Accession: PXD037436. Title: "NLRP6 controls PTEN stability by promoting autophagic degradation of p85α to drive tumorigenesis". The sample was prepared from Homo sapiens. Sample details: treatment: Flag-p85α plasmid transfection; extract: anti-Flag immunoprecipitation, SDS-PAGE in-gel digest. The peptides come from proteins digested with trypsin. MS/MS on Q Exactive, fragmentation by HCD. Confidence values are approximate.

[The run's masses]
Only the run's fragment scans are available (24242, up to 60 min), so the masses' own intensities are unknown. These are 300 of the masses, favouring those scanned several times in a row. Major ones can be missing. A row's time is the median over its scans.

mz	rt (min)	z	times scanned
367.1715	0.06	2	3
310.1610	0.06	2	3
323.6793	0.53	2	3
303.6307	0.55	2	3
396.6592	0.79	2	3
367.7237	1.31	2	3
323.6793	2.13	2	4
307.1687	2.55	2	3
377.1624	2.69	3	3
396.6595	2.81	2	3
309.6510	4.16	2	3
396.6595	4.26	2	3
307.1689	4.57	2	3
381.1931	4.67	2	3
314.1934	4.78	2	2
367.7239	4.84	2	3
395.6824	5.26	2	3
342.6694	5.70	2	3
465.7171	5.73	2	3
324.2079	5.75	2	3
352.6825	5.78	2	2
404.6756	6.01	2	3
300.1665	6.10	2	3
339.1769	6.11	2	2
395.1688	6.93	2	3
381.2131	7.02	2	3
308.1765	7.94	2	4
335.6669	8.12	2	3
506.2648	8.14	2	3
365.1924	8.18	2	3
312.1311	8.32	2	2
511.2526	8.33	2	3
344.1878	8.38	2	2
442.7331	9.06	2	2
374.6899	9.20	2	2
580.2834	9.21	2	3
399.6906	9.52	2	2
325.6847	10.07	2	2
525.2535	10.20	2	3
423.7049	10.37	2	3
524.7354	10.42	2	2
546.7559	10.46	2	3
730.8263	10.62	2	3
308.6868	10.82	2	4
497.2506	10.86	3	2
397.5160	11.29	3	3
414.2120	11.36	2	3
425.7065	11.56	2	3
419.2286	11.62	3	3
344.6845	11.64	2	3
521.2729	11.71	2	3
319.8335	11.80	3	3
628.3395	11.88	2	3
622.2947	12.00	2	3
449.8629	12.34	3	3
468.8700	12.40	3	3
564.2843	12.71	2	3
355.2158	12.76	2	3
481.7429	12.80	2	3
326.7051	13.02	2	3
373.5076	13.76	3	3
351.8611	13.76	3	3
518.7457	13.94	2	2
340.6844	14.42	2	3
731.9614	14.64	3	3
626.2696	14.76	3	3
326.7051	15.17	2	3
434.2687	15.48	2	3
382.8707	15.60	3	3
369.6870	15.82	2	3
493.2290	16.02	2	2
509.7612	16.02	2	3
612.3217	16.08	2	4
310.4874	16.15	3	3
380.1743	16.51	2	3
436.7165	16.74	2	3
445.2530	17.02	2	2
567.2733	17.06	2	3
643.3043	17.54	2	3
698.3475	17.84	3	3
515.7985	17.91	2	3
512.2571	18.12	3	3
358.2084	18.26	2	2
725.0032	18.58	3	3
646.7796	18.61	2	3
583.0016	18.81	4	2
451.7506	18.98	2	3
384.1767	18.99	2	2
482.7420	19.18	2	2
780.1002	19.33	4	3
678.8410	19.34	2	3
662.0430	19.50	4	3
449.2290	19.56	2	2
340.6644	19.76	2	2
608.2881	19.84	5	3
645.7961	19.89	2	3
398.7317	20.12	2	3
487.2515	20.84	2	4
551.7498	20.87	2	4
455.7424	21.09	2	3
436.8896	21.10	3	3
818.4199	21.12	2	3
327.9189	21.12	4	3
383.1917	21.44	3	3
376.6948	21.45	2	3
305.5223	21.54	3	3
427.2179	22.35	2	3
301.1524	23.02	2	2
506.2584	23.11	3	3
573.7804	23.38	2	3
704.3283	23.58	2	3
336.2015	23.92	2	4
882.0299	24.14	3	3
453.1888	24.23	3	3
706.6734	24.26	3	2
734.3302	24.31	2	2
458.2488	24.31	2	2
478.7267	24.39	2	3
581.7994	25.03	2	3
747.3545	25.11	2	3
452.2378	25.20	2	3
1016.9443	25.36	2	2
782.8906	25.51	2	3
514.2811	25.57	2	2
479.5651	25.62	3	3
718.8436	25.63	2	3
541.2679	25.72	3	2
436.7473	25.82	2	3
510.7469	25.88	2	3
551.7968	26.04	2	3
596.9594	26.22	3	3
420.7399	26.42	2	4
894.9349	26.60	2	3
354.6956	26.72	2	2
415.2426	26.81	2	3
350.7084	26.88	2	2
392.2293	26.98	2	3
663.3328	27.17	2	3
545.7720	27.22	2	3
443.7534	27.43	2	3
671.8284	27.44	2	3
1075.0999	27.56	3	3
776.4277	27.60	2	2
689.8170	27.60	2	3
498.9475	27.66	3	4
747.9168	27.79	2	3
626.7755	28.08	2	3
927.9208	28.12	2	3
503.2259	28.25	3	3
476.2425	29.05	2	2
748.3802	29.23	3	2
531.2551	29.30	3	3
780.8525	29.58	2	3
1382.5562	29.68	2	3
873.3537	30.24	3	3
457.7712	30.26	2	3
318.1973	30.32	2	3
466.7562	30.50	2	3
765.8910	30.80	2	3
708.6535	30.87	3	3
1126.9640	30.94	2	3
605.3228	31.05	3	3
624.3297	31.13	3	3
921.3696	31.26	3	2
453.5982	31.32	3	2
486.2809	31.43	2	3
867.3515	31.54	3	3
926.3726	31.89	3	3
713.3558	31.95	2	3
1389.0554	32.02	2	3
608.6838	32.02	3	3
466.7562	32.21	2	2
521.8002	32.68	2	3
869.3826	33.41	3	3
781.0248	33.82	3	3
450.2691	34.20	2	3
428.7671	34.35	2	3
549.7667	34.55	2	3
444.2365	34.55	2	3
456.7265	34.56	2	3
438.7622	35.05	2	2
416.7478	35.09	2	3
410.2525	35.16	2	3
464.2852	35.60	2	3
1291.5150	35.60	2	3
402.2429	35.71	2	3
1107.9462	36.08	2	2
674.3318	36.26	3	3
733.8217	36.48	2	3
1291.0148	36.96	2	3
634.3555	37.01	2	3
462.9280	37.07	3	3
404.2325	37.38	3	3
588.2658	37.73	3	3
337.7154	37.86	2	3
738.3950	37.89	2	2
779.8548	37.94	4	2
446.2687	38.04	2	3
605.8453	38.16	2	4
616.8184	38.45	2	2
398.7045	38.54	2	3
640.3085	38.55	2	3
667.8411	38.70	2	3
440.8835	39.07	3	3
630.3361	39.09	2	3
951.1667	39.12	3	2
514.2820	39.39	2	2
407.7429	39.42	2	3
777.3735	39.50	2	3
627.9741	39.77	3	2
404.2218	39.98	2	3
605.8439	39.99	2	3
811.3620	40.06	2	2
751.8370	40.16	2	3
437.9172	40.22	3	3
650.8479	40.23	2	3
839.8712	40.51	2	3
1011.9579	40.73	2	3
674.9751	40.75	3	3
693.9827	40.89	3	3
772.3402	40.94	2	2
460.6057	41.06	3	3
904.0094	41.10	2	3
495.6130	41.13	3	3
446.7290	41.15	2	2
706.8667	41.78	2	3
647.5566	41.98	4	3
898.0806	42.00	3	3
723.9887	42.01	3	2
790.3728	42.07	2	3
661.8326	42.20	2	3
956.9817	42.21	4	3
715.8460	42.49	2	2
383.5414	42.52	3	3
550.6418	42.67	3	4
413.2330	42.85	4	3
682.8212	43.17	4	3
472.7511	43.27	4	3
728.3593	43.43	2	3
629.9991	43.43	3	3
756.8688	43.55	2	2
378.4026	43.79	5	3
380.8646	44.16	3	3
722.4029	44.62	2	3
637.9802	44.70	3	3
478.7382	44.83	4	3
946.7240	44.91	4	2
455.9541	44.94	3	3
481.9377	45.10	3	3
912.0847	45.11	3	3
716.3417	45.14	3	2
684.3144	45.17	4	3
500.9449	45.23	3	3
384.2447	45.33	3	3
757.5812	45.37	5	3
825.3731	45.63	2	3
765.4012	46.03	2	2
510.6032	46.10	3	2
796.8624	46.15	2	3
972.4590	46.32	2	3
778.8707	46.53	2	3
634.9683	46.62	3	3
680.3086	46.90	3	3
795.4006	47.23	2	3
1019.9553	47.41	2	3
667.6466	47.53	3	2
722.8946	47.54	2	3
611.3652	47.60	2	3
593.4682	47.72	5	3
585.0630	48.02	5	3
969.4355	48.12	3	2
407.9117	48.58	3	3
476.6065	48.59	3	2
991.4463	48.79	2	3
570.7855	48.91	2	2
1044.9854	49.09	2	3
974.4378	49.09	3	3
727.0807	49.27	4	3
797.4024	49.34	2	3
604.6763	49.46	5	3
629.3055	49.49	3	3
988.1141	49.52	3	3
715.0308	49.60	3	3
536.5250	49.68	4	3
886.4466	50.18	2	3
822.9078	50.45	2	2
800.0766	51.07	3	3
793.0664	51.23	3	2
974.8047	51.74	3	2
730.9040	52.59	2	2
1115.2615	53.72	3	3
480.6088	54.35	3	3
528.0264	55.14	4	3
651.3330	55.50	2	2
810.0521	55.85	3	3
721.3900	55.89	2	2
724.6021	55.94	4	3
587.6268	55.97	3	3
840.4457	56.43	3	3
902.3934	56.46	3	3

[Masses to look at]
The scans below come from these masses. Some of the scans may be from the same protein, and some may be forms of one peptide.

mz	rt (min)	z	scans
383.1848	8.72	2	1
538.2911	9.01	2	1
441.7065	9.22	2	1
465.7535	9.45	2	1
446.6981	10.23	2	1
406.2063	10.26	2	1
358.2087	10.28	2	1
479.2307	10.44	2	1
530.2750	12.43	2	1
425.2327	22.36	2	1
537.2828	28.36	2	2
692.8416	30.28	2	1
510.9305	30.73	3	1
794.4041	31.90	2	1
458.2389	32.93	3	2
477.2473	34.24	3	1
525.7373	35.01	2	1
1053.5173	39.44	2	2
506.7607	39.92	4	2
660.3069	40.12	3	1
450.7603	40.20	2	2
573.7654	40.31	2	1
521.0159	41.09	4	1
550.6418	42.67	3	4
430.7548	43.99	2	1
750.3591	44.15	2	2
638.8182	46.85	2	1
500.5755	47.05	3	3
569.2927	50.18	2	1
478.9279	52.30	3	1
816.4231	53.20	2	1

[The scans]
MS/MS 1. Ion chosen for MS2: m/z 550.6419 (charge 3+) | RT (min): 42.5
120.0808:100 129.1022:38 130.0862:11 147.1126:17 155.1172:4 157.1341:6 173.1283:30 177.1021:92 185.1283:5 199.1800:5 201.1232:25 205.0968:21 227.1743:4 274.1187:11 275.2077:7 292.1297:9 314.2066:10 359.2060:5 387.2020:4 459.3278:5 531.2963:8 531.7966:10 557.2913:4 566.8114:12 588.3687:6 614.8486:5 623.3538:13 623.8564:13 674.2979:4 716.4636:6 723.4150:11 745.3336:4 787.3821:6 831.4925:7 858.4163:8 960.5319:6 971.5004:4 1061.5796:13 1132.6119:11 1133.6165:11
Putative peptide: GFSLLATEDKEALKK
Posterior probability: 0.99
From: Poly [ADP-ribose] polymerase 1 (PARP1, P09874)
Annotation: [(147.11, "y1 +K"), (275.21, "y2 +K"), (459.33, "y4 +AL"), (588.37, "y5 +E"), (716.46, "y6 +K"), (831.49, "y7 +D"), (960.53, "y8 +E"), (1061.58, "y9 +T"), (531.30, "y9²⁺"), (1132.61, "y10 +A"), (566.81, "y10²⁺"), (623.35, "y11²⁺ +L"), (723.42, "y13²⁺ +SL"), (205.10, "b2 +GF"), (292.13, "b3 +S"), (129.10, "y1-H2O"), (130.09, "y1-NH3"), (614.85, "y11-NH3²⁺"), (274.12, "b3-H2O"), (387.20, "b4-H2O"), (177.10, "a2"), (157.13, "int LA-CO"), (173.13, "int SL-CO"), (185.13, "int LA"), (199.18, "int LL-CO"), (201.12, "int SL"), (227.17, "int LL"), (314.21, "int SLL"), (120.08, "imm F"), (531.80, "y9²⁺+i"), (623.86, "y11²⁺+i"), (1133.62, "y10+i")]

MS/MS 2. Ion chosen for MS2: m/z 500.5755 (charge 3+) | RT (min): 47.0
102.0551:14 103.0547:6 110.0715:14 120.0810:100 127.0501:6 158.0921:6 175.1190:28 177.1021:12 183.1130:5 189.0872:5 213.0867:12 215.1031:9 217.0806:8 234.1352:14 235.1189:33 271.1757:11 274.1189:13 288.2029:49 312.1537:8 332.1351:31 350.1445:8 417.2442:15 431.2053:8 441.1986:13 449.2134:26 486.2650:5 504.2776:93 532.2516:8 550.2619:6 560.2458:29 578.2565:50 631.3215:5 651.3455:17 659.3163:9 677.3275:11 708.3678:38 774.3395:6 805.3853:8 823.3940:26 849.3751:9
Putative peptide: HPDVEVDGFSELR
Posterior probability: 0.99
From: Poly [ADP-ribose] polymerase 1 (PARP1, P09874)
Annotation: [(175.12, "y1 +R"), (288.20, "y2 +L"), (417.24, "y3 +E"), (504.28, "y4 +S"), (651.35, "y5 +F"), (708.37, "y6 +G"), (823.39, "y7 +D"), (235.12, "b2 +HP"), (350.14, "b3 +D"), (449.21, "b4 +V"), (578.26, "b5 +E"), (677.33, "b6 +V"), (849.38, "b8 +DG"), (158.09, "y1-NH3"), (271.18, "y2-NH3"), (486.27, "y4-H2O"), (805.39, "y7-H2O"), (332.14, "b3-H2O"), (431.21, "b4-H2O"), (560.25, "b5-H2O"), (659.32, "b6-H2O"), (774.34, "b7-H2O"), (550.26, "a5"), (189.09, "int SE-CO"), (213.09, "int PD"), (215.10, "int DV"), (217.08, "int SE"), (312.15, "int PDV"), (441.20, "int PDVE"), (102.06, "imm E"), (110.07, "imm H"), (120.08, "imm F")]

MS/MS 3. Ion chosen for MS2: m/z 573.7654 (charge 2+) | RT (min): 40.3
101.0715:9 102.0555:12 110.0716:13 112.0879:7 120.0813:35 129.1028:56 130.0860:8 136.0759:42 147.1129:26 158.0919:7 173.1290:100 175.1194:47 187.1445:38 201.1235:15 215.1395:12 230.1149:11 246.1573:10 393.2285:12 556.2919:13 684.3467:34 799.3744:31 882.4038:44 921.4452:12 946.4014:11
Putative peptide: SLM[+15.9949]DQYFAR
Posterior probability: 0.99
From: Eukaryotic translation initiation factor 4 gamma 2 (EIF4G2, P78344)
Annotation: [(175.12, "y1 +R"), (246.16, "y2 +A"), (393.23, "y3 +F"), (556.29, "y4 +Y"), (684.35, "y5 +Q"), (799.37, "y6 +D"), (946.40, "y7 +M[+15.9949]"), (201.12, "b2 +SL"), (158.09, "y1-NH3"), (173.13, "a2"), (101.07, "imm Q"), (112.09, "imm R-NH3"), (120.08, "imm F"), (136.08, "imm Y")]

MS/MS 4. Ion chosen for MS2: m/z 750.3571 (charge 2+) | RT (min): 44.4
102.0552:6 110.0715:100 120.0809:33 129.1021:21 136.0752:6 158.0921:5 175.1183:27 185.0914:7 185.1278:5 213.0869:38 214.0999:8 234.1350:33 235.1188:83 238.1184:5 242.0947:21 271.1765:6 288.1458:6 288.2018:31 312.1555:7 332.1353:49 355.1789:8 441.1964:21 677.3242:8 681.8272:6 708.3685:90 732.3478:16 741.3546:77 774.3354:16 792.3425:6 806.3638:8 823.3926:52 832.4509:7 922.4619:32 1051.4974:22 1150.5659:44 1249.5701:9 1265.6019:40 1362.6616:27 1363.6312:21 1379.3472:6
The same neutral mass as scan 2, at another charge, but 3 min earlier. Shared peaks include that scan's b2, b6, y1, y2, y6 and y7.
Putative peptide: HPDVEVDGFSELR
Posterior probability: 0.99
From: Poly [ADP-ribose] polymerase 1 (PARP1, P09874)
Annotation: [(175.12, "y1 +R"), (288.20, "y2 +L"), (708.37, "y6"), (823.39, "y7 +D"), (922.46, "y8 +V"), (1051.50, "y9 +E"), (1150.57, "y10 +V"), (1265.60, "y11 +D"), (1362.66, "y12 +P"), (681.83, "y12²⁺"), (235.12, "b2 +HP"), (677.32, "b6"), (792.34, "b7 +D"), (158.09, "y1-NH3"), (271.18, "y2-NH3"), (806.36, "y7-NH3"), (332.14, "b3-H2O"), (774.34, "b7-H2O"), (741.35, "parent-H2O²⁺"), (185.09, "int PD-CO"), (213.09, "int PD"), (312.16, "int PDV"), (441.20, "int PDVE"), (102.06, "imm E"), (110.07, "imm H"), (120.08, "imm F")]

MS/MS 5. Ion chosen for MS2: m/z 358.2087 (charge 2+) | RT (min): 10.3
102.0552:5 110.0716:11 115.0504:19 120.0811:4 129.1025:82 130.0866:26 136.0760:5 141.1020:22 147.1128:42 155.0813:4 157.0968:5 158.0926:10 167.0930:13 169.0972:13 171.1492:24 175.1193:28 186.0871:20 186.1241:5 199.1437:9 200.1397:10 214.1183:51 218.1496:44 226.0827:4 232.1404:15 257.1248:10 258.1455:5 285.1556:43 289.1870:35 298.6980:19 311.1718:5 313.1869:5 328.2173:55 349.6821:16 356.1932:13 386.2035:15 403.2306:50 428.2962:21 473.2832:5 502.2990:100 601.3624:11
Putative peptide: GGVVNAAK
Posterior probability: 0.99
From: U2 snRNP-associated SURP motif-containing protein (U2SURP, O15042)
Annotation: [(147.11, "y1 +K"), (218.15, "y2 +A"), (289.19, "y3 +A"), (403.23, "y4 +N"), (502.30, "y5 +V"), (601.36, "y6 +V"), (115.05, "b2 +GG"), (214.12, "b3 +V"), (313.19, "b4 +V"), (129.10, "y1-H2O"), (130.09, "y1-NH3"), (200.14, "y2-H2O"), (386.20, "y4-NH3"), (186.12, "a3"), (157.10, "int GV"), (158.09, "int NA-CO"), (171.15, "int VV-CO"), (186.09, "int NA"), (199.14, "int VV"), (257.12, "int NAA"), (285.16, "int VNA"), (356.19, "int VNAA")]

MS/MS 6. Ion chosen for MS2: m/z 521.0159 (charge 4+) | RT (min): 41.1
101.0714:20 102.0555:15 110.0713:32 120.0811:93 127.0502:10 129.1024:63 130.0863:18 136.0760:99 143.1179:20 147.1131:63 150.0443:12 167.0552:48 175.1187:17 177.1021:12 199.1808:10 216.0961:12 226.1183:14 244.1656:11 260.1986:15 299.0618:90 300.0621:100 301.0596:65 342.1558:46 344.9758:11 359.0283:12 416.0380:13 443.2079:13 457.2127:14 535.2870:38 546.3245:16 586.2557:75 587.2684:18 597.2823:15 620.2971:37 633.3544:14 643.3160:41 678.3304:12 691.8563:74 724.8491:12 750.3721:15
Putative peptide: [+57.0215]-NREELGFRPEYSASQLK
Posterior probability: 0.70
Next best: something unlisted - 0.30
From: Poly [ADP-ribose] polymerase 1 (PARP1, P09874), if the peptide is right
Annotation: [(147.11, "y1 +K"), (260.20, "y2 +L"), (546.32, "y5 +ASQ"), (633.35, "y6 +S"), (691.86, "y12²⁺"), (457.21, "b3 +[+57.0215]-NRE"), (586.26, "b4 +E"), (643.32, "b10²⁺"), (724.85, "b11²⁺ +Y"), (129.10, "y1-H2O"), (130.09, "y1-NH3"), (443.21, "b7-H2O²⁺"), (216.10, "int SQ"), (101.07, "imm Q"), (102.06, "imm E"), (120.08, "imm F"), (136.08, "imm Y")]

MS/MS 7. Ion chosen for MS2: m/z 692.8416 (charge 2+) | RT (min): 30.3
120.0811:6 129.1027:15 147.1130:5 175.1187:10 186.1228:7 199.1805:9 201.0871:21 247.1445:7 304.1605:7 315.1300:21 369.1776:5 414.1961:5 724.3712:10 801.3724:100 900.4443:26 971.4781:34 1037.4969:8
Putative peptide: AENVAVPEAAEER
Posterior probability: 0.99
From: Eukaryotic translation initiation factor 3 subunit B (EIF3B, P55884)
Annotation: [(175.12, "y1 +R"), (304.16, "y2 +E"), (801.37, "y7"), (900.44, "y8 +V"), (971.48, "y9 +A"), (201.09, "b2 +AE"), (315.13, "b3 +N"), (414.20, "b4 +V"), (369.18, "int PEAA")]

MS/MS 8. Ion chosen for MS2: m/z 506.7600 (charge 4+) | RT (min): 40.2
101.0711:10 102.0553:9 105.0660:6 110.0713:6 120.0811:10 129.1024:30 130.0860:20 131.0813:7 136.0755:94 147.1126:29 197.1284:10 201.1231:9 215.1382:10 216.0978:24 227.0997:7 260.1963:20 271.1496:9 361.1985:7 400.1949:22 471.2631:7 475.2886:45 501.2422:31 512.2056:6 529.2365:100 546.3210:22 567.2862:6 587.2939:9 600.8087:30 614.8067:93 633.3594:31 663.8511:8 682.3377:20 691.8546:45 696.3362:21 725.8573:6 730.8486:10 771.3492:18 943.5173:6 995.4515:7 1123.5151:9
Putative peptide: NREELGFRPEYSASQLK
Posterior probability: 0.99
From: Poly [ADP-ribose] polymerase 1 (PARP1, P09874)
Annotation: [(147.11, "y1 +K"), (260.20, "y2 +L"), (475.29, "y4 +SQ"), (546.32, "y5 +A"), (633.36, "y6 +S"), (691.85, "y12²⁺"), (271.15, "b2 +NR"), (400.19, "b3 +E"), (529.24, "b4 +E"), (614.81, "b10²⁺"), (696.34, "b11²⁺ +Y"), (129.10, "y1-H2O"), (130.09, "y1-NH3"), (512.21, "b4-NH3"), (730.85, "b12-H2O²⁺"), (501.24, "a4"), (216.10, "int SQ"), (361.20, "int GFR"), (101.07, "imm Q"), (102.06, "imm E"), (120.08, "imm F"), (136.08, "imm Y")]

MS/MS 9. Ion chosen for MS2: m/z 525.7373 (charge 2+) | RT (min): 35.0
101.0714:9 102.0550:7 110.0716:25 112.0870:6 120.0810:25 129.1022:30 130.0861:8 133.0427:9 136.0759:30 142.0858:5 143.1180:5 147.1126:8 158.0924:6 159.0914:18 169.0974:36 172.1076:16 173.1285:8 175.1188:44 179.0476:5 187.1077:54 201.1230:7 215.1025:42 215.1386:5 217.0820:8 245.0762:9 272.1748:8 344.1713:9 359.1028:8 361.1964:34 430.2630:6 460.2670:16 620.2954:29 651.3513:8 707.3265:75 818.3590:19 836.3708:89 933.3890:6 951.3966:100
Putative peptide: VDESC[+57.0215]VWR
Posterior probability: 0.99
From: Ribosome quality control complex subunit NEMF (NEMF, O60524)
Annotation: [(175.12, "y1 +R"), (361.20, "y2 +W"), (460.27, "y3 +V"), (620.30, "y4 +C[+57.0215]"), (707.33, "y5 +S"), (836.37, "y6 +E"), (951.40, "y7 +D"), (215.10, "b2 +VD"), (158.09, "y1-NH3"), (344.17, "y2-NH3"), (818.36, "y6-H2O"), (933.39, "y7-H2O"), (187.11, "a2"), (217.08, "int ES"), (245.08, "int DE"), (102.06, "imm E"), (112.09, "imm R-NH3"), (133.04, "imm C(cam)"), (159.09, "imm W")]

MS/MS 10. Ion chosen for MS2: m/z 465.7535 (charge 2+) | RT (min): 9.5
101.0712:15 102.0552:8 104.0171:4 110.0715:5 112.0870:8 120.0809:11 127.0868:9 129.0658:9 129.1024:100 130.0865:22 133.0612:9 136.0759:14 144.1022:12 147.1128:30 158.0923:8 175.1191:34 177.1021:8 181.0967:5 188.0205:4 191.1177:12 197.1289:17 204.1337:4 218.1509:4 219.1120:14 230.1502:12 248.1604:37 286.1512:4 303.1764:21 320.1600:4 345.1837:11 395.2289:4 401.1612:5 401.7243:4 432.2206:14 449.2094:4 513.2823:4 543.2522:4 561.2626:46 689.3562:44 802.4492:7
Putative peptide: GALKEEQR
Posterior probability: 0.95
From: U2 snRNP-associated SURP motif-containing protein (U2SURP, O15042)
Annotation: [(175.12, "y1 +R"), (303.18, "y2 +Q"), (432.22, "y3 +E"), (561.26, "y4 +E"), (689.36, "y5 +K"), (345.18, "y5²⁺"), (802.45, "y6 +L"), (401.72, "y6²⁺"), (129.07, "b2 +GA"), (158.09, "y1-NH3"), (286.15, "y2-NH3"), (543.25, "y4-H2O"), (101.07, "a2"), (102.06, "imm E"), (112.09, "imm R-NH3")]

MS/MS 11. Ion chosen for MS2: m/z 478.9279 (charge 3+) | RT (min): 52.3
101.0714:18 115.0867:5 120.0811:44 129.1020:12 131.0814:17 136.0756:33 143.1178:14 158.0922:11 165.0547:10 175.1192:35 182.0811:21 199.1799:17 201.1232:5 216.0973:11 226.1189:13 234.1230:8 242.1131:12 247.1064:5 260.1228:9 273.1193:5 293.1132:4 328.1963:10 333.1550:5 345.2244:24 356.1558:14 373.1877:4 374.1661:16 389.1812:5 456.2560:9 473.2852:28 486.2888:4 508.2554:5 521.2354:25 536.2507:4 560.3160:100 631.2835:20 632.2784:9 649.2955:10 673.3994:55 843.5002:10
Putative peptide: [+57.0215]-TTNFAGILSQGLR
Posterior probability: 0.75
Next best: something unlisted - 0.25
From: Poly [ADP-ribose] polymerase 1 (PARP1, P09874), if the peptide is right
Annotation: [(175.12, "y1 +R"), (345.22, "y3 +GL"), (473.29, "y4 +Q"), (560.32, "y5 +S"), (673.40, "y6 +L"), (843.50, "y8 +GI"), (260.12, "b2 +[+57.0215]-TT"), (374.17, "b3 +N"), (521.24, "b4 +F"), (649.30, "b6 +AG"), (158.09, "y1-NH3"), (328.20, "y3-NH3"), (456.26, "y4-NH3"), (242.11, "b2-H2O"), (356.16, "b3-H2O"), (631.28, "b6-H2O"), (131.08, "a1"), (201.12, "int LS"), (216.10, "int TN"), (273.12, "int SQG"), (333.16, "int NFA"), (101.07, "imm Q"), (120.08, "imm F")]

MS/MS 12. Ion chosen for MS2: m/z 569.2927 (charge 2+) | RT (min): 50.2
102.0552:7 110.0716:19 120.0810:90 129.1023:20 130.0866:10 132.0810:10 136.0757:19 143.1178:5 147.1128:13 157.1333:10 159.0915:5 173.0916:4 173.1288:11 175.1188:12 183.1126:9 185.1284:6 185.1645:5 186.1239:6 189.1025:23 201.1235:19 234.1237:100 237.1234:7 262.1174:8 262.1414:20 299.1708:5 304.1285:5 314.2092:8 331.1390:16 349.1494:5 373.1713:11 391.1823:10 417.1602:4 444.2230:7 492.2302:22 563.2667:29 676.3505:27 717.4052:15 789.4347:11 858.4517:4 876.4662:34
Putative peptide: [+57.0215]-GFSLLATEDK
Posterior probability: 0.70
Next best: something unlisted - 0.30
From: Poly [ADP-ribose] polymerase 1 (PARP1, P09874), if the peptide is right
Annotation: [(147.11, "y1 +K"), (262.14, "y2 +D"), (391.18, "y3 +E"), (492.23, "y4 +T"), (563.27, "y5 +A"), (676.35, "y6 +L"), (789.43, "y7 +L"), (876.47, "y8 +S"), (262.12, "b2 +[+57.0215]-GF"), (349.15, "b3 +S"), (129.10, "y1-H2O"), (130.09, "y1-NH3"), (373.17, "y3-H2O"), (331.14, "b3-H2O"), (444.22, "b4-H2O"), (234.12, "a2"), (157.13, "int LA-CO"), (173.09, "int AT"), (173.13, "int SL-CO"), (183.11, "int SL-H2O"), (185.13, "int LA"), (201.12, "int SL"), (314.21, "int SLL"), (417.16, "int ATED"), (102.06, "imm E"), (120.08, "imm F")]

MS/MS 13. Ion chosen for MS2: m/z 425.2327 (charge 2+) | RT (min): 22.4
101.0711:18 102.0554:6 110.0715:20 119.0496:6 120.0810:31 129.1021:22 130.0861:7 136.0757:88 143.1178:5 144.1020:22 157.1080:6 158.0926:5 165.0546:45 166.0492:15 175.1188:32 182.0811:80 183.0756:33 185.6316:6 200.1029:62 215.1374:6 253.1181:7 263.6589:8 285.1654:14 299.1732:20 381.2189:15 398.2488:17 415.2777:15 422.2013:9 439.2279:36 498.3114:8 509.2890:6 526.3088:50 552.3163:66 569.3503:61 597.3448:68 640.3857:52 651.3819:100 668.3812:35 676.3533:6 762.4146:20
Putative peptide: RQIQAAY
Posterior probability: 0.95
From: Poly [ADP-ribose] polymerase 1 (PARP1, P09874)
Annotation: [(182.08, "y1 +Y"), (253.12, "y2 +A"), (285.17, "b2 +RQ"), (398.25, "b3 +I"), (526.31, "b4 +Q"), (263.66, "b4²⁺"), (597.34, "b5 +A"), (299.17, "b5²⁺"), (668.38, "b6 +A"), (381.22, "b3-NH3"), (509.29, "b4-NH3"), (498.31, "a4"), (569.35, "a5"), (640.39, "a6"), (101.07, "imm Q"), (136.08, "imm Y")]

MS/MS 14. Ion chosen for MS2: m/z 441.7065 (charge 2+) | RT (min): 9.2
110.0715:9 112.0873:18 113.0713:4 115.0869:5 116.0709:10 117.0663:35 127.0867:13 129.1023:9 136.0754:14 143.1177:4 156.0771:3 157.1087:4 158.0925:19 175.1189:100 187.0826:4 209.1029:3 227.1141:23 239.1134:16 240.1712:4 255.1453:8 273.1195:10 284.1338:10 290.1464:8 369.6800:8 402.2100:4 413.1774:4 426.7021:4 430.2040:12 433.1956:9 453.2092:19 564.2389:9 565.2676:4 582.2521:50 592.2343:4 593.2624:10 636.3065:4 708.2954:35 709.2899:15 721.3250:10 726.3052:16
Putative peptide: REGSYDR
Posterior probability: 0.95
From: Nuclear receptor coactivator 5 (NCOA5, Q9HCD5)
Annotation: [(175.12, "y1 +R"), (290.15, "y2 +D"), (453.21, "y3 +Y"), (726.31, "y6 +EGS"), (430.20, "b4"), (593.26, "b5 +Y"), (708.30, "b6 +D"), (157.11, "y1-H2O"), (158.09, "y1-NH3"), (273.12, "y2-NH3"), (413.18, "b4-NH3"), (402.21, "a4"), (433.20, "parent-NH3²⁺"), (112.09, "imm R-NH3"), (136.08, "imm Y")]

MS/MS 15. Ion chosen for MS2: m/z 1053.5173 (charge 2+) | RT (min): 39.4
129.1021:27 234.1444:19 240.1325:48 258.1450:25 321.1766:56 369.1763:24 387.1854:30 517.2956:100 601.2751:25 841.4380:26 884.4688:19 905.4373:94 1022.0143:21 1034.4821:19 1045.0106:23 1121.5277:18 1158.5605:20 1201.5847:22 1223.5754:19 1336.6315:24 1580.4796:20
Putative peptide: EKEVDGLLTSEPM[+15.9949]GSPVSSK
Posterior probability: 0.99
From: Ataxin-2-like protein (ATXN2L, Q8WWM7)
Annotation: [(234.14, "y2 +SK"), (321.18, "y3 +S"), (517.30, "y5 +PV"), (905.44, "y9"), (1034.48, "y10 +E"), (1121.53, "y11 +S"), (258.15, "b2 +EK"), (387.19, "b3 +E"), (601.28, "b5 +VD"), (884.47, "b8 +GLL"), (1201.58, "b11 +TSE"), (129.10, "y1-H2O"), (841.44, "y9-CH4SO"), (1158.56, "y12-CH4SO"), (240.13, "b2-H2O"), (369.18, "b3-H2O"), (1045.01, "parent-NH3²⁺")]

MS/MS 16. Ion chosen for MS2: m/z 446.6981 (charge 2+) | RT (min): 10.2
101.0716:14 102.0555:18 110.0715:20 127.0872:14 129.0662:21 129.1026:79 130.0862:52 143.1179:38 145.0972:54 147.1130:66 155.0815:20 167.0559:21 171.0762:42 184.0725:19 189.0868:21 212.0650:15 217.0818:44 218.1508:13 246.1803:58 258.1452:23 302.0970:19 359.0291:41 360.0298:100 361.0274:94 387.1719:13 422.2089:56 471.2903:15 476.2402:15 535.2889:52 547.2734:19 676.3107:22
Putative peptide: TDEADDVK
Posterior probability: 0.99
From: Ribosome quality control complex subunit NEMF (NEMF, O60524)
Annotation: [(147.11, "y1 +K"), (246.18, "y2 +V"), (476.24, "y4 +DD"), (547.27, "y5 +A"), (676.31, "y6 +E"), (217.08, "b2 +TD"), (129.10, "y1-H2O"), (130.09, "y1-NH3"), (387.17, "y7-H2O²⁺"), (189.09, "a2"), (302.10, "int ADD"), (102.06, "imm E")]

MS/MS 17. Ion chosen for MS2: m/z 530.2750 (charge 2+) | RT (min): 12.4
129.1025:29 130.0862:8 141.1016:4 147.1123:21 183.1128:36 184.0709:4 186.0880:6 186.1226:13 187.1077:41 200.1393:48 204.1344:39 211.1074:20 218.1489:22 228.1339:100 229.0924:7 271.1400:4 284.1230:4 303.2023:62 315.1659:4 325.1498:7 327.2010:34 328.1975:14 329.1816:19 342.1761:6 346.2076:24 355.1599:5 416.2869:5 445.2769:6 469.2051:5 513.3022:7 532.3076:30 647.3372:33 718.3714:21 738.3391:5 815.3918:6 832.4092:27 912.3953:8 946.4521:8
Putative peptide: LNNADSVQAK
Posterior probability: 0.99
From: Poly [ADP-ribose] polymerase 1 (PARP1, P09874)
Annotation: [(147.11, "y1 +K"), (218.15, "y2 +A"), (346.21, "y3 +Q"), (445.28, "y4 +V"), (532.31, "y5 +S"), (647.34, "y6 +D"), (718.37, "y7 +A"), (832.41, "y8 +N"), (946.45, "y9 +N"), (228.13, "b2 +LN"), (342.18, "b3 +N"), (129.10, "y1-H2O"), (130.09, "y1-NH3"), (328.20, "y3-H2O"), (329.18, "y3-NH3"), (315.17, "y6-H2O²⁺"), (815.39, "y8-NH3"), (211.11, "b2-NH3"), (325.15, "b3-NH3"), (200.14, "a2"), (186.09, "int NA"), (187.11, "int SV"), (229.09, "int NN")]

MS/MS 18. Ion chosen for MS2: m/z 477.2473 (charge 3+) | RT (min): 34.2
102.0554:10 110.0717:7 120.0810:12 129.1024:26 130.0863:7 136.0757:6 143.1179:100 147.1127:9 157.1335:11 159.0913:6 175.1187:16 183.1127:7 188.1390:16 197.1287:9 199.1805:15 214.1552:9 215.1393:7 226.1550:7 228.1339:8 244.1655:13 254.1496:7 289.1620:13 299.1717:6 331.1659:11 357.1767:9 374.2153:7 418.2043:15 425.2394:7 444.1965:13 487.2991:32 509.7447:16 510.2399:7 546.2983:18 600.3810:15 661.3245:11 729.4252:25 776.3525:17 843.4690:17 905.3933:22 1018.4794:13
Putative peptide: [+57.0215]-LQLLEDDKENR
Posterior probability: 0.75
Next best: something unlisted - 0.25
From: Poly [ADP-ribose] polymerase 1 (PARP1, P09874), if the peptide is right
Annotation: [(175.12, "y1 +R"), (289.16, "y2 +N"), (418.20, "y3 +E"), (546.30, "y4 +K"), (661.32, "y5 +D"), (331.17, "y5²⁺"), (776.35, "y6 +D"), (905.39, "y7 +E"), (1018.48, "y8 +L"), (509.74, "y8²⁺"), (299.17, "b2 +[+57.0215]-LQ"), (444.20, "y7-H2O²⁺"), (143.12, "a1"), (102.06, "imm E")]

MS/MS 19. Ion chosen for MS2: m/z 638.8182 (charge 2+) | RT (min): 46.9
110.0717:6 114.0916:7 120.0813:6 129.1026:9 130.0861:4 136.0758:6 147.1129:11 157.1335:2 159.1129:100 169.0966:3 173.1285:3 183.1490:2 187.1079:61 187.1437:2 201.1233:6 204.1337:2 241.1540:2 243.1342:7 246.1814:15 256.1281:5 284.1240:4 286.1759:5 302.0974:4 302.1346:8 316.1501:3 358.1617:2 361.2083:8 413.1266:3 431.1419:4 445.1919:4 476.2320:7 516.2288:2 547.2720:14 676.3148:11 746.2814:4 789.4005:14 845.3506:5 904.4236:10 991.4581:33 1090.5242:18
Putative peptide: SVVSDLEADDVK
Posterior probability: 0.99
From: DNA topoisomerase 2-alpha (TOP2A, P11388)
Annotation: [(147.11, "y1 +K"), (246.18, "y2 +V"), (361.21, "y3 +D"), (476.23, "y4 +D"), (547.27, "y5 +A"), (676.31, "y6 +E"), (789.40, "y7 +L"), (904.42, "y8 +D"), (991.46, "y9 +S"), (1090.52, "y10 +V"), (187.11, "b2 +SV"), (286.18, "b3 +V"), (129.10, "y1-H2O"), (130.09, "y1-NH3"), (169.10, "b2-H2O"), (159.11, "a2"), (243.13, "int LE"), (284.12, "int VSD-H2O"), (302.10, "int ADD"), (302.13, "int VSD"), (316.15, "int SDL"), (358.16, "int DLE"), (431.14, "int EADD"), (445.19, "int SDLE")]

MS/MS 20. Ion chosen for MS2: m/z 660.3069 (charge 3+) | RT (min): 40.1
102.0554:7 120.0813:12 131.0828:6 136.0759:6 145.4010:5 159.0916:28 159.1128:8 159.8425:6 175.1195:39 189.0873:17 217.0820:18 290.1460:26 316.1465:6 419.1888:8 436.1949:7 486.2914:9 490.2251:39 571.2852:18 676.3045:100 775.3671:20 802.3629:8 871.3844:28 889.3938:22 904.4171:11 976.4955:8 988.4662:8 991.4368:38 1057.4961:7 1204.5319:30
Putative peptide: GSERPSTSSVSEVWAEDR
Posterior probability: 0.99
From: Isoform 3 of Tudor domain-containing protein 3 (TDRD3, Q9H7E2-3) (or a close relative)
Annotation: [(175.12, "y1 +R"), (290.15, "y2 +D"), (419.19, "y3 +E"), (490.23, "y4 +A"), (676.30, "y5 +W"), (775.37, "y6 +V"), (904.42, "y7 +E"), (991.44, "y8 +S"), (802.36, "b8"), (889.39, "b9 +S"), (988.47, "b10 +V"), (1204.53, "b12 +SE"), (871.38, "b9-H2O"), (436.19, "b9-H2O²⁺"), (1057.50, "b11-H2O"), (189.09, "int ST"), (217.08, "int SE"), (102.06, "imm E"), (159.09, "imm W")]

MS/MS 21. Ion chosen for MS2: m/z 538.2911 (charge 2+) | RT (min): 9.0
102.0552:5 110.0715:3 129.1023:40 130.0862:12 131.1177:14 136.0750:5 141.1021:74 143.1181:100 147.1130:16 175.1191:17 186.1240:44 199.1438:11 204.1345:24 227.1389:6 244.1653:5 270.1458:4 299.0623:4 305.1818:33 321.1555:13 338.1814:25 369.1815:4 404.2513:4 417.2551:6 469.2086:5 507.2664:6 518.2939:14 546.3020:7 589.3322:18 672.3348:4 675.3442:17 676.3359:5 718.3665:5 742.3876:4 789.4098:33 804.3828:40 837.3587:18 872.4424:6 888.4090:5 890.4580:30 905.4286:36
Putative peptide: [+57.0215]-KTAEAGGVTGK
Posterior probability: 0.90
From: Poly [ADP-ribose] polymerase 1 (PARP1, P09874)
Annotation: [(147.11, "y1 +K"), (204.13, "y2 +G"), (305.18, "y3 +T"), (404.25, "y4 +V"), (518.29, "y6 +GG"), (589.33, "y7 +A"), (789.41, "y9 +AE"), (890.46, "y10 +T"), (186.12, "b1 +[+57.0215]-K"), (672.33, "b7"), (872.44, "b9 +VT"), (129.10, "y1-H2O"), (130.09, "y1-NH3"), (270.15, "b2-NH3"), (102.06, "imm E")]

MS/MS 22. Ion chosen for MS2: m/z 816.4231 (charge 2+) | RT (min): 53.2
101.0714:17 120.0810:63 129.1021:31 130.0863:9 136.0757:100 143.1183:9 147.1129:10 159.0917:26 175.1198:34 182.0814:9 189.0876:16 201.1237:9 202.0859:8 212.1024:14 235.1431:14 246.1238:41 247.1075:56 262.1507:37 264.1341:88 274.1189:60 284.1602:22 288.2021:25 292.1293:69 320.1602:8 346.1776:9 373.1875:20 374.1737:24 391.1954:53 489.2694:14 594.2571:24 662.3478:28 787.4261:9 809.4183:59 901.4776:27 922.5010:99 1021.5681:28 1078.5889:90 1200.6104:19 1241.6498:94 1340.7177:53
Putative peptide: QYVYGVLFSLAESR
Posterior probability: 0.99
From: Constitutive coactivator of PPAR-gamma-like protein 1 (FAM120A, Q9NZB2)
Annotation: [(175.12, "y1 +R"), (262.15, "y2 +S"), (662.35, "y6"), (809.42, "y7 +F"), (922.50, "y8 +L"), (1021.57, "y9 +V"), (1078.59, "y10 +G"), (1340.72, "y12 +VY"), (292.13, "b2 +QY"), (391.20, "b3 +V"), (1241.65, "b11"), (274.12, "b2-H2O"), (373.19, "b3-H2O"), (374.17, "b3-NH3"), (594.26, "b5-NH3"), (101.07, "a1"), (264.13, "a2"), (201.12, "int SL"), (320.16, "int VYG"), (120.08, "imm F"), (136.08, "imm Y")]

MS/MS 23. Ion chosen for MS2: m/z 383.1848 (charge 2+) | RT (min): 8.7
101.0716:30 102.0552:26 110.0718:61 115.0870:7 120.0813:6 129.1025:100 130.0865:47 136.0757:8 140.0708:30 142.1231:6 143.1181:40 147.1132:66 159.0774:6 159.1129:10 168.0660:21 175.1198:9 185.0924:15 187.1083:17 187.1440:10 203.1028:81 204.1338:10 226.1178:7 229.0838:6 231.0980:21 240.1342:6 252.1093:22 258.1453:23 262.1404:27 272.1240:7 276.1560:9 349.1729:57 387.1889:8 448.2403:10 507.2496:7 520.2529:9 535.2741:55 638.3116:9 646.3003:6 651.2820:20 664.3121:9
Putative peptide: TESVSDK
Posterior probability: 0.99
From: Ataxin-2-like protein (ATXN2L, Q8WWM7)
Annotation: [(147.11, "y1 +K"), (262.14, "y2 +D"), (349.17, "y3 +S"), (448.24, "y4 +V"), (535.27, "y5 +S"), (664.31, "y6 +E"), (231.10, "b2 +TE"), (129.10, "y1-H2O"), (130.09, "y1-NH3"), (646.30, "y6-H2O"), (203.10, "a2"), (159.11, "int SV-CO"), (187.11, "int SV"), (102.06, "imm E")]

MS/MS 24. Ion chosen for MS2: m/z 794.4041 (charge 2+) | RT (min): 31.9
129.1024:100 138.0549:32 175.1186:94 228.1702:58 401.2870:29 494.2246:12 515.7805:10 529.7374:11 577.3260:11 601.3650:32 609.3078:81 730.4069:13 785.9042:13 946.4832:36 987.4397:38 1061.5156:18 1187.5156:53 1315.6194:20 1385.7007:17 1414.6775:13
Putative peptide: [+57.0215]-VVDRDSEEAEIIR
Posterior probability: 0.70
Next best: something unlisted - 0.30
From: Poly [ADP-ribose] polymerase 1 (PARP1, P09874), if the peptide is right
Annotation: [(175.12, "y1 +R"), (401.29, "y3 +II"), (601.37, "y5 +AE"), (730.41, "y6 +E"), (946.48, "y8 +SE"), (1061.52, "y9 +D"), (609.31, "y10²⁺ +R"), (987.44, "b8"), (494.22, "b8²⁺"), (529.74, "b9²⁺ +A"), (1187.52, "b10 +E"), (1315.62, "y11-NH3"), (1414.68, "y12-NH3"), (129.10, "a1"), (228.17, "a2")]

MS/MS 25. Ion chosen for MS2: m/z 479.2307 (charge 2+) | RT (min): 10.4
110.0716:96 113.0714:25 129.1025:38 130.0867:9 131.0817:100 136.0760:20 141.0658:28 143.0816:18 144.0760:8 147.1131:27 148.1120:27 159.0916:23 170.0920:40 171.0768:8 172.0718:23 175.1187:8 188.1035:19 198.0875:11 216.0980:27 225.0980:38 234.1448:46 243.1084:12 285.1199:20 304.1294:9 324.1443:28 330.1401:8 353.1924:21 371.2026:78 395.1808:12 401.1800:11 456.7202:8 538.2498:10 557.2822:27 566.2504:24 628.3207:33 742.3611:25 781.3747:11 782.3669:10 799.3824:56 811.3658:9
Putative peptide: [+57.0215]-TGNAWHSK
Posterior probability: 0.90
From: Poly [ADP-ribose] polymerase 1 (PARP1, P09874)
Annotation: [(147.11, "y1 +K"), (234.14, "y2 +S"), (371.20, "y3 +H"), (557.28, "y4 +W"), (628.32, "y5 +A"), (742.36, "y6 +N"), (799.38, "y7 +G"), (216.10, "b2 +[+57.0215]-TG"), (330.14, "b3 +N"), (401.18, "b4 +A"), (129.10, "y1-H2O"), (130.09, "y1-NH3"), (353.19, "y3-H2O"), (781.37, "y7-H2O"), (782.37, "y7-NH3"), (198.09, "b2-H2O"), (131.08, "a1"), (188.10, "a2"), (144.08, "int GN-CO"), (172.07, "int GN"), (225.10, "int HS"), (243.11, "int GNA"), (324.14, "int WH"), (395.18, "int AWH"), (110.07, "imm H"), (159.09, "imm W")]

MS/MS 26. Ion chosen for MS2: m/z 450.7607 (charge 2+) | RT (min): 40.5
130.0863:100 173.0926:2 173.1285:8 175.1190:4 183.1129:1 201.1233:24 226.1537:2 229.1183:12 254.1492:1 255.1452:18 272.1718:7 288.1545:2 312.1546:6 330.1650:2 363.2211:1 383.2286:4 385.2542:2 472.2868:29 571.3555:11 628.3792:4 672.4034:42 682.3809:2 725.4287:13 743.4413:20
Putative peptide: IDTVLSPR
Posterior probability: 0.55
Next best: IDVTLSPR - 0.20; something unlisted - 0.25
Two adjacent residues could be the other way round.
Annotation under the best match: [(175.12, "y1 +R"), (272.17, "y2 +P"), (472.29, "y4 +LS"), (571.36, "y5 +V"), (672.40, "y6 +T"), (229.12, "b2 +ID"), (330.17, "b3 +T"), (255.15, "y2-NH3"), (312.15, "b3-H2O"), (201.12, "a2")]

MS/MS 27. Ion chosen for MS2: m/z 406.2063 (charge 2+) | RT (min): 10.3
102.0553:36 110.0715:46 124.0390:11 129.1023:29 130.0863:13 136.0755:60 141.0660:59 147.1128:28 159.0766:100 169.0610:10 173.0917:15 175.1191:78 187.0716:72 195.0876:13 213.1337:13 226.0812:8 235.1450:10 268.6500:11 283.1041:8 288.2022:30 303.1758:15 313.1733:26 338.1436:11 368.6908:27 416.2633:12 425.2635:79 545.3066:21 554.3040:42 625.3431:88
Putative peptide: GEAEHLR
Posterior probability: 0.99
From: Testis-expressed protein 10 (TEX10, Q9NXF1)
Annotation: [(175.12, "y1 +R"), (288.20, "y2 +L"), (425.26, "y3 +H"), (554.30, "y4 +E"), (625.34, "y5 +A"), (313.17, "y5²⁺"), (187.07, "b2 +GE"), (268.65, "y4-H2O²⁺"), (368.69, "y6-H2O²⁺"), (169.06, "b2-H2O"), (159.08, "a2"), (338.14, "int AEH"), (102.06, "imm E"), (110.07, "imm H")]

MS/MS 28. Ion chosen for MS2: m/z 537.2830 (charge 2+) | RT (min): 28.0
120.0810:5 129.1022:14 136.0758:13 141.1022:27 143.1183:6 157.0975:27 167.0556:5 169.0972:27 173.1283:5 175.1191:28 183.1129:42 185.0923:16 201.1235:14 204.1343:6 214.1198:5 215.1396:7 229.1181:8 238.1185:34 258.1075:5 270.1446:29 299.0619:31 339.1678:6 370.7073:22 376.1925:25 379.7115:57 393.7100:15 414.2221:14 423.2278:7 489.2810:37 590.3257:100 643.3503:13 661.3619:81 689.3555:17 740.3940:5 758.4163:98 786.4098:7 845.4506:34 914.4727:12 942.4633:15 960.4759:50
Putative peptide: unassigned

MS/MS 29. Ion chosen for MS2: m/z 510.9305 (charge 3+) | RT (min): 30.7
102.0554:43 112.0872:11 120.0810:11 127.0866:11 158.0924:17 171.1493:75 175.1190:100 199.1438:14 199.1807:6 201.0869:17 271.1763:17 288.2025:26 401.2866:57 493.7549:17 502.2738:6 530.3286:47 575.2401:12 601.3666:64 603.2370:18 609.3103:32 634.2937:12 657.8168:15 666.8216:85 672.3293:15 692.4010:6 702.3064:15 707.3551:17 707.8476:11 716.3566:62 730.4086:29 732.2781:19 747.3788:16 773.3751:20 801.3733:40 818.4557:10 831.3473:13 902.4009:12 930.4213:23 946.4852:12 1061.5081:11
Putative peptide: VVDRDSEEAEIIR
Posterior probability: 0.99
From: Poly [ADP-ribose] polymerase 1 (PARP1, P09874)
Annotation: [(175.12, "y1 +R"), (288.20, "y2 +I"), (401.29, "y3 +I"), (530.33, "y4 +E"), (601.37, "y5 +A"), (730.41, "y6 +E"), (946.49, "y8 +SE"), (1061.51, "y9 +D"), (609.31, "y10²⁺ +R"), (666.82, "y11²⁺ +D"), (716.36, "y12²⁺ +V"), (199.14, "b2 +VV"), (672.33, "b6"), (801.37, "b7 +E"), (930.42, "b8 +E"), (158.09, "y1-NH3"), (271.18, "y2-NH3"), (657.82, "y11-H2O²⁺"), (707.36, "y12-H2O²⁺"), (707.85, "y12-NH3²⁺"), (171.15, "a2"), (773.38, "a7"), (201.09, "int EA"), (102.06, "imm E"), (112.09, "imm R-NH3")]

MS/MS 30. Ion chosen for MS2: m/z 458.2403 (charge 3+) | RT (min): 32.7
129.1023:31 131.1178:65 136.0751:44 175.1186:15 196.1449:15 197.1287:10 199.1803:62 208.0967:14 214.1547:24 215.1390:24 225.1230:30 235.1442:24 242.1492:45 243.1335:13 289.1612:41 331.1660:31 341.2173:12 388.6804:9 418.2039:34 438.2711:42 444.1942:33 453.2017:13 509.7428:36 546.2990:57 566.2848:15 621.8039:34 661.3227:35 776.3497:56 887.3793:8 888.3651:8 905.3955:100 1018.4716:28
Putative peptide: LQLLEDDKENR
Posterior probability: 0.99
From: Poly [ADP-ribose] polymerase 1 (PARP1, P09874)
Annotation: [(175.12, "y1 +R"), (289.16, "y2 +N"), (418.20, "y3 +E"), (546.30, "y4 +K"), (661.32, "y5 +D"), (331.17, "y5²⁺"), (776.35, "y6 +D"), (388.68, "y6²⁺"), (905.40, "y7 +E"), (453.20, "y7²⁺"), (1018.47, "y8 +L"), (509.74, "y8²⁺"), (566.28, "y9²⁺ +L"), (242.15, "b2 +LQ"), (887.38, "y7-H2O"), (888.37, "y7-NH3"), (444.19, "y7-H2O²⁺"), (621.80, "y10-NH3²⁺"), (225.12, "b2-NH3"), (214.15, "a2"), (215.14, "int LE-CO"), (243.13, "int LE")]

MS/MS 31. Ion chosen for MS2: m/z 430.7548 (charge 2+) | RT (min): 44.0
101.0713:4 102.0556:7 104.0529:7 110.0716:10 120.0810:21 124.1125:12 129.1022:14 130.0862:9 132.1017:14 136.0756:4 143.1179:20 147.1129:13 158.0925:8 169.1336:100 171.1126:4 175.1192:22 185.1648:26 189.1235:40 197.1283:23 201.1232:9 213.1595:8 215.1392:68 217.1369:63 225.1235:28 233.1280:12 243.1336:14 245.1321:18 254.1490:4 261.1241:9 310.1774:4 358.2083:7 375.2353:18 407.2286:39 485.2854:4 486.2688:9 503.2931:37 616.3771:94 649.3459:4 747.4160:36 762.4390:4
Putative peptide: LMLQSLR
Posterior probability: 0.99
From: Testis-expressed protein 10 (TEX10, Q9NXF1) (or a close relative)
Annotation: [(175.12, "y1 +R"), (375.24, "y3 +SL"), (503.29, "y4 +Q"), (616.38, "y5 +L"), (747.42, "y6 +M"), (245.13, "b2 +LM"), (486.27, "b4 +LQ"), (158.09, "y1-NH3"), (358.21, "y3-NH3"), (485.29, "y4-H2O"), (217.14, "a2"), (101.07, "imm Q"), (104.05, "imm M")]

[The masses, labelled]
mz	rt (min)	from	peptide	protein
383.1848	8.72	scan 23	TESVSDK	ATXN2L
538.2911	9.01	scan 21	[+57.0215]-KTAEAGGVTGK	PARP1
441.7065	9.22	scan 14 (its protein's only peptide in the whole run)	REGSYDR	NCOA5 (rests on one peptide)
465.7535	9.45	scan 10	GALKEEQR	U2SURP
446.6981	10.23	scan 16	TDEADDVK	NEMF
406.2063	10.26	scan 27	GEAEHLR	TEX10
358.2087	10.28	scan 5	GGVVNAAK	U2SURP
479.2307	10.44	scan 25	[+57.0215]-TGNAWHSK	PARP1
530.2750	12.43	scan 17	LNNADSVQAK	PARP1
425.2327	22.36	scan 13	RQIQAAY	PARP1
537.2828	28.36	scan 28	not assigned	-
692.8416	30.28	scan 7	AENVAVPEAAEER	EIF3B
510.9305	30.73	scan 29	VVDRDSEEAEIIR	PARP1
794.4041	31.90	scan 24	[+57.0215]-VVDRDSEEAEIIR (uncertain)	PARP1, if the peptide is right
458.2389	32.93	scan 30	LQLLEDDKENR	PARP1
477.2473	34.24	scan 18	[+57.0215]-LQLLEDDKENR (uncertain)	PARP1, if the peptide is right
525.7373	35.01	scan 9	VDESC[+57.0215]VWR	NEMF
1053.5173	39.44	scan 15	EKEVDGLLTSEPM[+15.9949]GSPVSSK	ATXN2L
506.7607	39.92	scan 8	NREELGFRPEYSASQLK	PARP1
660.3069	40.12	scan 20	GSERPSTSSVSEVWAEDR	TDRD3 (or a close relative)
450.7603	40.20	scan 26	IDTVLSPR (uncertain)	-
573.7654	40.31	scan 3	SLM[+15.9949]DQYFAR	EIF4G2
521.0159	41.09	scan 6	[+57.0215]-NREELGFRPEYSASQLK (uncertain)	PARP1, if the peptide is right
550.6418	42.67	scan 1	GFSLLATEDKEALKK	PARP1
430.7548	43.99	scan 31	LMLQSLR	TEX10 (or a close relative)
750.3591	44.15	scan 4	HPDVEVDGFSELR	PARP1
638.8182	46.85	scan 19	SVVSDLEADDVK	TOP2A
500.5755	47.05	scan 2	HPDVEVDGFSELR	PARP1
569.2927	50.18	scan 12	[+57.0215]-GFSLLATEDK (uncertain)	PARP1, if the peptide is right
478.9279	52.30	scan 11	[+57.0215]-TTNFAGILSQGLR (uncertain)	PARP1, if the peptide is right
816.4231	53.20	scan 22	QYVYGVLFSLAESR	FAM120A

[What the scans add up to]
- Scans 1, 2, 4, 8, 13, 17, 21, 25, 29 and 30: 9 peptides of Poly [ADP-ribose] polymerase 1 (PARP1, P09874). These scans cover residues 66-78, 87-97, 166-197, 572-582, 622-629, 704-710, 752-761 and 803-815 of its 1014 residues. Scans 6, 11, 12, 18 and 24 may belong here too.
- Scans 5 and 10: 2 peptides of U2 snRNP-associated SURP motif-containing protein (U2SURP, O15042). These scans cover residues 138-145 and 532-539 of its 1029 residues.
- Scans 9 and 16: 2 peptides of Ribosome quality control complex subunit NEMF (NEMF, O60524). These scans cover residues 139-146 and 659-666 of its 1076 residues.
- Scans 15 and 23: 2 peptides of Ataxin-2-like protein (ATXN2L, Q8WWM7). These scans cover residues 580-606 of its 1075 residues.
- Scans 27 and 31: 2 peptides of Testis-expressed protein 10 (TEX10, Q9NXF1). These scans cover residues 814-820 and 842-848 of its 929 residues. 1 of the peptides could also come from a close relative.